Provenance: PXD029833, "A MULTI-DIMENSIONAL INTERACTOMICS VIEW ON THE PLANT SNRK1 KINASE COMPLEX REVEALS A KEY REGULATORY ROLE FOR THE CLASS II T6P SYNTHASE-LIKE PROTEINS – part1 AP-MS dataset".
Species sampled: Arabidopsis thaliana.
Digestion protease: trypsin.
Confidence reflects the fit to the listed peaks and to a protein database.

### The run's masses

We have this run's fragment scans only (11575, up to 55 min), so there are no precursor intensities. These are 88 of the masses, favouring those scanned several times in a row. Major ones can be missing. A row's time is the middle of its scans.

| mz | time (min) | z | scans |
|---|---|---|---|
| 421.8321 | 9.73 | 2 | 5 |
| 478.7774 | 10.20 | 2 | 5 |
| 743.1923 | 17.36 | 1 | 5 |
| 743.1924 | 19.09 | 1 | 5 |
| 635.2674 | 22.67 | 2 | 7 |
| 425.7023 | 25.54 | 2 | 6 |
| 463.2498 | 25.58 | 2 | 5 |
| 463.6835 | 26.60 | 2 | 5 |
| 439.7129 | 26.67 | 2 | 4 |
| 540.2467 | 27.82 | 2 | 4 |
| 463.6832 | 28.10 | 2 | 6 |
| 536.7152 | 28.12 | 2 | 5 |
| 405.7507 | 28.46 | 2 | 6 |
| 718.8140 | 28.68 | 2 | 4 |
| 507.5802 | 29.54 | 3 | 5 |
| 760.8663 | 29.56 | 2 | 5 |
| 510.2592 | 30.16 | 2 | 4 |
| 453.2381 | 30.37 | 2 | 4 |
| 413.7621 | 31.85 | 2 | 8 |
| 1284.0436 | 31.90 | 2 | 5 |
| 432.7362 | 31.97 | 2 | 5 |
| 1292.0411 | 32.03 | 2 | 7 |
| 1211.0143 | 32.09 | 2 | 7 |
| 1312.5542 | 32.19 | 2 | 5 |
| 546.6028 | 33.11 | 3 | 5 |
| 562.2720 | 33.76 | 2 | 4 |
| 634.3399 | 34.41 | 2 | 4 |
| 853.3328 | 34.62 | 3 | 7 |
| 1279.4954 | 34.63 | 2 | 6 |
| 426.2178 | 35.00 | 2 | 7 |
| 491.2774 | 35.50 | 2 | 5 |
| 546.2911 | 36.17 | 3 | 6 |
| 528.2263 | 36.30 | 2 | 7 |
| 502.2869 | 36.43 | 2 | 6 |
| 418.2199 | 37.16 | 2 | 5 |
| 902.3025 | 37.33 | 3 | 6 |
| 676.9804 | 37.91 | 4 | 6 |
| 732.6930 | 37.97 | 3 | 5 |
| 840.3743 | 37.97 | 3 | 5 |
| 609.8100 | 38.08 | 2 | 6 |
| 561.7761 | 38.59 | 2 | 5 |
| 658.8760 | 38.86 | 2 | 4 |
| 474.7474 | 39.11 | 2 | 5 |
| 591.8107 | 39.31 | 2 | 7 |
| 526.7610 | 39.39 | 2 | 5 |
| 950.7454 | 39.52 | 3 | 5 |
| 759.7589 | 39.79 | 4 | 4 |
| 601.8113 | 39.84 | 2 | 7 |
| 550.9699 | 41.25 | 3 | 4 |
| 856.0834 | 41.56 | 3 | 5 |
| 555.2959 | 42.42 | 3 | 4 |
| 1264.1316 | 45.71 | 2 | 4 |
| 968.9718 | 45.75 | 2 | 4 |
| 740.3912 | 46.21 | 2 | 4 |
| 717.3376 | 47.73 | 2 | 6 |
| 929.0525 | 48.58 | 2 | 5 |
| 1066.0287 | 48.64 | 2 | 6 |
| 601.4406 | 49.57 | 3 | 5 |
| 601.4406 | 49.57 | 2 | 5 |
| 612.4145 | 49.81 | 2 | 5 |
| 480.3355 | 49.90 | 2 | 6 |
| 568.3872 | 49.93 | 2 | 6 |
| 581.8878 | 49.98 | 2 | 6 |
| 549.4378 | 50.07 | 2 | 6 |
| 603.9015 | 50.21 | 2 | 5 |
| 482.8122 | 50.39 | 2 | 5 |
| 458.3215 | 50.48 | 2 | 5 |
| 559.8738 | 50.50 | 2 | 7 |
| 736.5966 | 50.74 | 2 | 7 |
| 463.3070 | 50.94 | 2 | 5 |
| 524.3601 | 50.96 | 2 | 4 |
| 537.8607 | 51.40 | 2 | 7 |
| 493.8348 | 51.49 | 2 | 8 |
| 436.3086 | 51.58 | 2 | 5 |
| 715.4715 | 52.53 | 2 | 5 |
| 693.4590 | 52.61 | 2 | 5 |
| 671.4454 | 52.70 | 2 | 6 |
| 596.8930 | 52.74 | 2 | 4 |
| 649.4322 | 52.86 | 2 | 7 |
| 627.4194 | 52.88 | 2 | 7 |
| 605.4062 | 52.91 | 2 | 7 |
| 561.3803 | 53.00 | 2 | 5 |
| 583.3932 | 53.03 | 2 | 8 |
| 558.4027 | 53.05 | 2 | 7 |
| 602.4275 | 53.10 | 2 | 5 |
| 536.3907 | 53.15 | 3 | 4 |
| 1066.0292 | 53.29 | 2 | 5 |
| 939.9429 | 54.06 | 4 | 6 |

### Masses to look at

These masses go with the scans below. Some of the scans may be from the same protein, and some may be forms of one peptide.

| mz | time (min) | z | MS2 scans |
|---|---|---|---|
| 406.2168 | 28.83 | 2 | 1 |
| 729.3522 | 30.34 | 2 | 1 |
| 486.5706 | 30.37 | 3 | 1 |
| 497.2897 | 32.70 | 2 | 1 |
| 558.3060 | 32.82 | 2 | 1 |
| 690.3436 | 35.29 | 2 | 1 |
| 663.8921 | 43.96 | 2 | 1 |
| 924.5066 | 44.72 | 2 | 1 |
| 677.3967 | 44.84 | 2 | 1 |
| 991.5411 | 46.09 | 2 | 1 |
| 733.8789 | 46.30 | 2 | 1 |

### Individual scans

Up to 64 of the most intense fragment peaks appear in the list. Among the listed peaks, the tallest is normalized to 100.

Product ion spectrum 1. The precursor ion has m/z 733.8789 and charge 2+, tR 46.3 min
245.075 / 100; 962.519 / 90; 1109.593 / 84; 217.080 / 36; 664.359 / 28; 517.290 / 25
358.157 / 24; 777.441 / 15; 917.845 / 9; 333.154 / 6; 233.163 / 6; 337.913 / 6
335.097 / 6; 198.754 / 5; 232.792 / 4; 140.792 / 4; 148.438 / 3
Assignments:
mz,ion
517.290,y5
664.359,y6 +F
777.441,y7 +L
962.519,y9 +GQ
1109.593,y10 +F
245.075,b2 +DE
358.157,b3 +L
217.080,a2
333.154,int(FGQ)
Candidate: DELFGQLFGALEK (firm, 99%)
From: Tetratricopeptide repeat (TPR)-like superfamily protein (TPR8, F4JG03)

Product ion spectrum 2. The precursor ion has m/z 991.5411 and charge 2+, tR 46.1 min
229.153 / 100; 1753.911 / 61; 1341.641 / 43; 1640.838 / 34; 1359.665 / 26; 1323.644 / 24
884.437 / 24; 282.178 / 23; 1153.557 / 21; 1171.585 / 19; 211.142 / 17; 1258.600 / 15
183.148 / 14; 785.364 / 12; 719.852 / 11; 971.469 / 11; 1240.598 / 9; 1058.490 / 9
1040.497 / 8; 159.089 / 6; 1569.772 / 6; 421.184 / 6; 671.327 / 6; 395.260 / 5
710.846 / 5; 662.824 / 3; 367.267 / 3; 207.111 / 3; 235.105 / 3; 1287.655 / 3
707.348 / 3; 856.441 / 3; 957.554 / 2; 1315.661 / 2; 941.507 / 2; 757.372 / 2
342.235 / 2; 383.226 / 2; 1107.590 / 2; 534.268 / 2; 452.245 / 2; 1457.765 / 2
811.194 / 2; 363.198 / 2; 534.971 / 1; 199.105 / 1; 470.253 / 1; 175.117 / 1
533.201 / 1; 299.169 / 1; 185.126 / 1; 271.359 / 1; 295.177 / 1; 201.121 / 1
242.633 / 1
Assignments:
mz,ion
229.153,y2 +PL
342.235,y3 +I
235.105,b2 +SF
421.184,b3 +W
534.268,b4 +I
785.364,b6 +NH
884.437,b7 +V
971.469,b8 +S
1058.490,b9 +S
1171.585,b10 +L
1258.600,b11 +S
1359.665,b12 +T
1569.772,b14 +PL
1640.838,b15 +A
1753.911,b16 +I
211.142,y2-18
395.260,y4-18
1040.497,b9-18
1153.557,b10-18
1240.598,b11-18
1341.641,b12-18
671.327,b12-18^2
719.852,b13-18^2
207.111,a2
757.372,a6
856.441,a7
185.126,int(LA)
199.105,int(TP)
201.121,int(SL)
282.178,int(PLA)
383.226,int(TPLA)
159.089,Imm-W
Candidate: SFWINHVSSLSTPLAIPL (firm, 99%)
From: Protein transport protein SEC24 B (SEC24B, Q9M291)

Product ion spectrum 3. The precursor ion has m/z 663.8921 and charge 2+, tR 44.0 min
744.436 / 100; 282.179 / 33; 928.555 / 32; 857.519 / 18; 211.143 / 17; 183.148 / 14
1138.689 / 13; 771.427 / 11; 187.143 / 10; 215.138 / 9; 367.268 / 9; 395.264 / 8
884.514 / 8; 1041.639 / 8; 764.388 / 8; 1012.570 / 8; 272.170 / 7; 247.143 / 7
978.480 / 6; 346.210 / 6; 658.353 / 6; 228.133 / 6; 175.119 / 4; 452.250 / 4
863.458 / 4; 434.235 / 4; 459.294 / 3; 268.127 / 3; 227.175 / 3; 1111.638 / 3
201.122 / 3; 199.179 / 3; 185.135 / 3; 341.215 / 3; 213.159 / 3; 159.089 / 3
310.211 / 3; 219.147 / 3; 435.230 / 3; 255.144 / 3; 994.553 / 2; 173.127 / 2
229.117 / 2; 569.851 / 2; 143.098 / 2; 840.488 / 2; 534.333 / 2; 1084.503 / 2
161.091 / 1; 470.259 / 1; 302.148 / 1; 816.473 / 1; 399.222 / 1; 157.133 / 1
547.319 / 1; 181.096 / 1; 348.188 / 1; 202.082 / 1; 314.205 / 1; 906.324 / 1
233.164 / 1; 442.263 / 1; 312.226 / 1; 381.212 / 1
Assignments:
mz,ion
175.119,y1 +R
272.170,y2 +P
435.230,y3 +Y
744.436,y6 +PLV
857.519,y7 +I
928.555,y8 +A
1041.639,y9 +L
1138.689,y10 +P
569.851,y10^2
399.222,b4
470.259,b5 +A
255.144,y2-17
840.488,y7-17
268.127,b3-18
381.212,b4-18
452.250,b5-18
161.091,a2
442.263,a5
183.148,int(PL-28)
211.143,int(PL)
213.159,int(LV)
282.179,int(PLA)
310.211,int(PLV)
395.264,int(PLAI)
Candidate: STPLAIPLVYPR (firm, 99%)
From: Protein transport protein SEC24 B (SEC24B, Q9M291) (or a close relative)

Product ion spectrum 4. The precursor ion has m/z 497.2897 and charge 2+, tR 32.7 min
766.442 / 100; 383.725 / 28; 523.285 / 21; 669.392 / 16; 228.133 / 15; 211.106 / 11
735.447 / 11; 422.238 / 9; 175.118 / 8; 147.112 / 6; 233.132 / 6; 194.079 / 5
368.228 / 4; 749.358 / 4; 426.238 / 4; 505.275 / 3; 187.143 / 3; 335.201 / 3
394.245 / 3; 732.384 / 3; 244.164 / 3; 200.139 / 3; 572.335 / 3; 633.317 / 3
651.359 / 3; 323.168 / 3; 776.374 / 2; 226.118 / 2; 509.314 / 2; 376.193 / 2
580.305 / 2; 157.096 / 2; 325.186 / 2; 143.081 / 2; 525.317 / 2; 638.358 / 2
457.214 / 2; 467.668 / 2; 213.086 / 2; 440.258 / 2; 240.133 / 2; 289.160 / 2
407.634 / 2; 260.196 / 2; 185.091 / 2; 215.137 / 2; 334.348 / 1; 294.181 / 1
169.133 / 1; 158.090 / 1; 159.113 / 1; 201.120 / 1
Assignments:
mz,ion
147.112,y1 +K
244.164,y2 +P
572.335,y5 +QVT
669.392,y6 +P
335.201,y6^2
766.442,y7 +P
383.725,y7^2
228.133,b2 +VQ
325.186,b3 +P
422.238,b4 +P
211.106,b2-17
200.139,a2
394.245,a4
201.120,int(VT)
226.118,int(QP)
323.168,int(QPP)
523.285,int(PPQVT)
Candidate: VQPPQVTPK (good, 95%)
From: ESP1 (AXX17_At1g68120, A0A178W8Y4)

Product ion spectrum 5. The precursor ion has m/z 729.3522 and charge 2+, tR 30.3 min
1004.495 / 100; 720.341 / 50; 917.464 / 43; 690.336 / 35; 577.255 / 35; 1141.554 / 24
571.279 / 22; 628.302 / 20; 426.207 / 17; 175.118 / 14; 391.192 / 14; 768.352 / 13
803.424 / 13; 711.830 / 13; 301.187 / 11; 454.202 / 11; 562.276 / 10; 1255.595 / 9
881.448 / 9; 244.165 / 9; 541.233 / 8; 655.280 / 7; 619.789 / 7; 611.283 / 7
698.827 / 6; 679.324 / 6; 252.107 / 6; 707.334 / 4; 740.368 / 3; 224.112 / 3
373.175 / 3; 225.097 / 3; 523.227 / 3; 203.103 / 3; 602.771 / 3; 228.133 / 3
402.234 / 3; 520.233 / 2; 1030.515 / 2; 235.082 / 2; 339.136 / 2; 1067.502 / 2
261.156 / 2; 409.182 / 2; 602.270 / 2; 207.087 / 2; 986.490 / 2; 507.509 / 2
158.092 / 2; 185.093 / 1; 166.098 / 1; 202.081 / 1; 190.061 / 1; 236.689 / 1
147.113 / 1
Assignments:
mz,ion
175.118,y1 +R
391.192,y3 +SE
520.233,y4 +E
577.255,y5 +G
690.336,y6 +I
803.424,y7 +I
917.464,y8 +N
1004.495,y9 +S
1141.554,y10 +H
571.279,y10^2
1255.595,y11 +N
628.302,y11^2
203.103,b2 +TT
454.202,b4 +NH
541.233,b5 +S
655.280,b6 +N
768.352,b7 +I
881.448,b8 +I
1067.502,b10 +GE
158.092,y1-17
986.490,y9-18
562.276,y10-18^2
619.789,y11-17^2
185.093,b2-18
523.227,b5-18
426.207,a4
740.368,a7
720.341,precursor-18^2
202.081,int(SN)
207.087,int(HS-18)
224.112,int(NH-28)
225.097,int(HS)
228.133,int(NI)
252.107,int(NH)
Candidate: TTNHSNIIGESER (firm, 99%)
From: a variant or close relative of Calcium-binding site protein (At2g41730, O22947)

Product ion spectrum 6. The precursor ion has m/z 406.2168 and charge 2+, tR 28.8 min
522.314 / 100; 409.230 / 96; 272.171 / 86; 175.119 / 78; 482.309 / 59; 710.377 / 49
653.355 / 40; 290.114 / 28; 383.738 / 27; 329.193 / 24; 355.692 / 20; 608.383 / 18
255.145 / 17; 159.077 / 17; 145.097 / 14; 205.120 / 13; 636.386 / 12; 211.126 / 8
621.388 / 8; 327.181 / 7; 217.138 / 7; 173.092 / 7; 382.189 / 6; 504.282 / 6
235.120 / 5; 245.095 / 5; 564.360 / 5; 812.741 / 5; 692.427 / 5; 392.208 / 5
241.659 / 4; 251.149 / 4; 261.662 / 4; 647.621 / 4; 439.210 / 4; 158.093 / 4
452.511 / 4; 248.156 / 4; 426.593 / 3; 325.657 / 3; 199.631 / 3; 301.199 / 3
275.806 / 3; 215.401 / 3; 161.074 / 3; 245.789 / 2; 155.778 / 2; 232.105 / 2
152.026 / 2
Assignments:
mz,ion
175.119,y1 +R
272.171,y2 +P
409.230,y3 +H
522.314,y4 +I
261.662,y4^2
653.355,y5 +M
327.181,y5^2
710.377,y6 +G
355.692,y6^2
159.077,b2 +TG
290.114,b3 +M
158.093,y1-17
255.145,y2-17
392.208,y3-17
235.120,int(HP)
251.149,int(IH)
382.189,int(MIH)
439.210,int(GMIH)
Candidate: TGMIHPR (firm, 99%)
From: Calcium-binding site protein (At2g41730, O22947)

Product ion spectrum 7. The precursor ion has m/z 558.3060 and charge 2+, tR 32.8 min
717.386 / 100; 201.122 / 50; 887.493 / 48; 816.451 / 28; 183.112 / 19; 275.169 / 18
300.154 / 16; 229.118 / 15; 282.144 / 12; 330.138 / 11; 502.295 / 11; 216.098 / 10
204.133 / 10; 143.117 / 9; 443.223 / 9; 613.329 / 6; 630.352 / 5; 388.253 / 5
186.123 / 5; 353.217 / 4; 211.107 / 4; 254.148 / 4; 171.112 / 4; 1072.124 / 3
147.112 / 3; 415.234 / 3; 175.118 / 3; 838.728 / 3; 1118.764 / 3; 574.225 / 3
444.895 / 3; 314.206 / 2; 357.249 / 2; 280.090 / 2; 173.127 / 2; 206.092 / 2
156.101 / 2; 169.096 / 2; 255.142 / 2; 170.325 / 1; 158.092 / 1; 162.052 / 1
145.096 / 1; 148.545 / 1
Assignments:
mz,ion
147.112,y1 +K
204.133,y2 +G
275.169,y3 +A
388.253,y4 +I
502.295,y5 +N
630.352,y6 +Q
717.386,y7 +S
816.451,y8 +V
887.493,y9 +A
229.118,b2 +EV
300.154,b3 +A
186.123,y2-18
613.329,y6-17
211.107,b2-18
282.144,b3-18
201.122,a2
143.117,int(VA-28)
171.112,int(VA)
216.098,int(SQ)
330.138,int(SQN)
443.223,int(SQNI)
Candidate: EVAVSQNIAGK (firm, 99%)
From: Kinesin-like protein KIN-5C (KIN5C, P82266)

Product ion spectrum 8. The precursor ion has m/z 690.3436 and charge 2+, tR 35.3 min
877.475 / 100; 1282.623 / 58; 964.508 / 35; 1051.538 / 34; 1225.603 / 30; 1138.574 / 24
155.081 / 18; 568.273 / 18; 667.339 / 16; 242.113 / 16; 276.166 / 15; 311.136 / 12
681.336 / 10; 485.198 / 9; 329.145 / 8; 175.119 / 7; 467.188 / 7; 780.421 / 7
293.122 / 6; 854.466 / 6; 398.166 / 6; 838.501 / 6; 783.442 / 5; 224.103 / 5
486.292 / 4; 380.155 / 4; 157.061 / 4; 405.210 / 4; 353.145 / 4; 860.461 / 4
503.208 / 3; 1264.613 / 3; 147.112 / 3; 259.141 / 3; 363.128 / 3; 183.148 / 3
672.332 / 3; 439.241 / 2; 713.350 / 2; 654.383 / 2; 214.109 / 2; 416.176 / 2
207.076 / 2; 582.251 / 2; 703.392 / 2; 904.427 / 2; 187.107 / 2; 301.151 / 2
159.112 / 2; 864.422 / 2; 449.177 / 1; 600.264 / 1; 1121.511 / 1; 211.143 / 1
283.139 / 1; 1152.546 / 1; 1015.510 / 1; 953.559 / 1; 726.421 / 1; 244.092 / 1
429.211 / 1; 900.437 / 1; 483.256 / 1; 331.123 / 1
Assignments:
mz,ion
175.119,y1 +R
276.166,y2 +T
405.210,y3 +E
568.273,y4 +Y
667.339,y5 +V
780.421,y6 +I
877.475,y7 +P
439.241,y7^2
964.508,y8 +S
1051.538,y9 +S
1138.574,y10 +S
1225.603,y11 +S
1282.623,y12 +G
155.081,b2 +PG
242.113,b3 +S
329.145,b4 +S
416.176,b5 +S
503.208,b6 +S
600.264,b7 +P
713.350,b8 +I
259.141,y2-17
1264.613,y12-18
224.103,b3-18
311.136,b4-18
398.166,b5-18
485.198,b6-18
582.251,b7-18
301.151,a4
681.336,precursor-18^2
183.148,int(PI-28)
211.143,int(PI)
Candidate: PGSSSSPIVYETR (firm, 99%)
From: Protein transport protein SEC24 B (SEC24B, Q9M291)

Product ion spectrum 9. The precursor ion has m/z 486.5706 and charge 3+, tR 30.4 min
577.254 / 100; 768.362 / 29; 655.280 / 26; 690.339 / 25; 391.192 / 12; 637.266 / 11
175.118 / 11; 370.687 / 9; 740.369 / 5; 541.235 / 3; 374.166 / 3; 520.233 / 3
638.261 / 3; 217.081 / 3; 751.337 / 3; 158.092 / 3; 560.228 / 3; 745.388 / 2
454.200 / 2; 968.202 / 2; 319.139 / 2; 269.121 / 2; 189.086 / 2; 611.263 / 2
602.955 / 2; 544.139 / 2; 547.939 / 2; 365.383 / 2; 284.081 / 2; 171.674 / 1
Same neutral mass as scan 5, at another charge and at about the same time. Shared peaks include scan 5's b5, b6, b7, y1, y3, y4, y5 and y6.
Assignments:
mz,ion
175.118,y1 +R
391.192,y3 +SE
520.233,y4 +E
577.254,y5 +G
690.339,y6 +I
454.200,b4
541.235,b5 +S
655.280,b6 +N
768.362,b7 +I
158.092,y1-17
374.166,y3-17
560.228,y5-17
637.266,b6-18
319.139,b6-18^2
751.337,b7-17
740.369,a7
189.086,int(ES-28)
217.081,int(ES)
Candidate: TTNHSNIIGESER (firm, 99%)
From: a variant or close relative of Calcium-binding site protein (At2g41730, O22947)

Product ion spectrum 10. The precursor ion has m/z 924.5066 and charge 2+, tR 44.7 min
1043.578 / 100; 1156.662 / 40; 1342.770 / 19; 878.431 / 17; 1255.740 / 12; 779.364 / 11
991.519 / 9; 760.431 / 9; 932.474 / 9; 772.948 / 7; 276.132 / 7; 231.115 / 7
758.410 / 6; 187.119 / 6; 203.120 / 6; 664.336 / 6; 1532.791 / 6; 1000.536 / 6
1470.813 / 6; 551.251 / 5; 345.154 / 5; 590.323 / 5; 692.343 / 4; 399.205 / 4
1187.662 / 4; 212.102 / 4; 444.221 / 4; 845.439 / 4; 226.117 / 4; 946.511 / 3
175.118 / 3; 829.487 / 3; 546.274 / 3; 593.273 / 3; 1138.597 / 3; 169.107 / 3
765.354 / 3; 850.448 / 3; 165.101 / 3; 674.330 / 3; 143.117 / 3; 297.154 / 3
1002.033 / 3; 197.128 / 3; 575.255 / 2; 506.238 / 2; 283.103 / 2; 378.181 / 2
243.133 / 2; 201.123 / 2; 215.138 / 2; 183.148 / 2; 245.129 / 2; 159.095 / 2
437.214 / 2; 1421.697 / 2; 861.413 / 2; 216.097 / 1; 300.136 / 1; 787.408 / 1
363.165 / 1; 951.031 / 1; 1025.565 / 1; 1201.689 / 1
Assignments:
mz,ion
175.118,y1 +R
590.323,y6
760.431,y8 +GI
946.511,y10 +SV
1043.578,y11 +P
1156.662,y12 +L
1255.740,y13 +V
1342.770,y14 +S
1470.813,y15 +Q
231.115,b2 +MV
378.181,b3 +F
506.238,b4 +Q
593.273,b5 +S
692.343,b6 +V
245.129,y2-17
1025.565,y11-18
575.255,b5-18
674.330,b6-18
787.408,b7-18
203.120,a2
201.123,int(LS)
216.097,int(QS)
276.132,int(FQ)
345.154,int(FQS-18)
363.165,int(FQS)
Candidate: MVFQSVLPSVGIGALSSR (firm, 99%)
From: Protein transport protein SEC24 B (SEC24B, Q9M291)

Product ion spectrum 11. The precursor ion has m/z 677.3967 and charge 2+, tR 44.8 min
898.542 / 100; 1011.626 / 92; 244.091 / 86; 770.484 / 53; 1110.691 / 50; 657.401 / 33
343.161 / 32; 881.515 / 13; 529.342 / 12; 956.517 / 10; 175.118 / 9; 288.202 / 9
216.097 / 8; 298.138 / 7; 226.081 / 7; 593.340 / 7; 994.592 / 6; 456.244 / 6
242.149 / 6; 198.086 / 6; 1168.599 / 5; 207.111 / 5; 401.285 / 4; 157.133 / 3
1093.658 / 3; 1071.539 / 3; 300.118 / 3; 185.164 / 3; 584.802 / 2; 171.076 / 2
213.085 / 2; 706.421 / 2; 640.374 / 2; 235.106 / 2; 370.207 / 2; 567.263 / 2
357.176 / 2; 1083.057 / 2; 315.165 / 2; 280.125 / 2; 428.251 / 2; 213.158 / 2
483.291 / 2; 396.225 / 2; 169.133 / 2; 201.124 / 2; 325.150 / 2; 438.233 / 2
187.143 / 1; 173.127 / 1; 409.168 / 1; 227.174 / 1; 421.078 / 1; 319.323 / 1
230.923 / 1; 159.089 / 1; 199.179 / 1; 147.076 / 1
Assignments:
mz,ion
175.118,y1 +R
288.202,y2 +L
401.285,y3 +I
529.342,y4 +Q
657.401,y5 +Q
770.484,y6 +L
898.542,y7 +Q
1011.626,y8 +L
1110.691,y9 +V
244.091,b2 +N[Deamidated]Q
343.161,b3 +V
456.244,b4 +L
640.374,y5-17
881.515,y7-17
994.592,y8-17
1093.658,y9-17
226.081,b2-18
325.150,b3-18
438.233,b4-18
216.097,a2
315.165,a3
428.251,a4
185.164,int(VL-28)
199.179,int(IL-28)
213.158,int(VL)
227.174,int(IL)
242.149,int(LQ)
370.207,int(QLQ)
483.291,int(LQLQ)
Candidate: N[Deamidated]QVLQLQQILR (good, 85%) or NQ[Deamidated]VLQLQQILR (speculative, 15%)
Same sequence; the site is what is uncertain.
From: ESP1 (AXX17_At1g68120, A0A178W8Y4)

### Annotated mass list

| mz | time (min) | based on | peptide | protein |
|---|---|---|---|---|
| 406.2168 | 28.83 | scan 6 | TGMIHPR | Calcium-binding site protein (O22947) |
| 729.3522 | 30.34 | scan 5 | TTNHSNIIGESER | a variant or close relative of Calcium-binding site protein (O22947) |
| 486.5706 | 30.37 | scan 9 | TTNHSNIIGESER | a variant or close relative of Calcium-binding site protein (O22947) |
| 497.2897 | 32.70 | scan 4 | VQPPQVTPK | ESP1 (A0A178W8Y4) |
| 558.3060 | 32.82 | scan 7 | EVAVSQNIAGK | KIN5C |
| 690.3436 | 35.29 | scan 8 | PGSSSSPIVYETR | SEC24B |
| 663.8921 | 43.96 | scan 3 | STPLAIPLVYPR | SEC24B (or a close relative) |
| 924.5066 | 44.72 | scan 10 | MVFQSVLPSVGIGALSSR | SEC24B |
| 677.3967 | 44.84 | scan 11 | N[Deamidated]QVLQLQQILR (site uncertain) | ESP1 (A0A178W8Y4) |
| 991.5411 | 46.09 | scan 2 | SFWINHVSSLSTPLAIPL | SEC24B |
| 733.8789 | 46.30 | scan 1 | DELFGQLFGALEK | TPR8 |

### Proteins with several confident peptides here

- Scans 2, 3, 8 and 10: 4 peptides of Protein transport protein SEC24 B (SEC24B, Q9M291). These scans cover residues 342-354, 639-656 and 929-950 of its 1096 residues. 1 of the peptides could also come from a close relative.
- Scans 4 and 11: 2 peptides of ESP1 (AXX17_At1g68120, A0A178W8Y4). These scans cover residues 66-74 and 377-387 of its 388 residues.
- Scans 5, 6 and 9: 2 peptides of Calcium-binding site protein (At2g41730, O22947) or of its close relatives.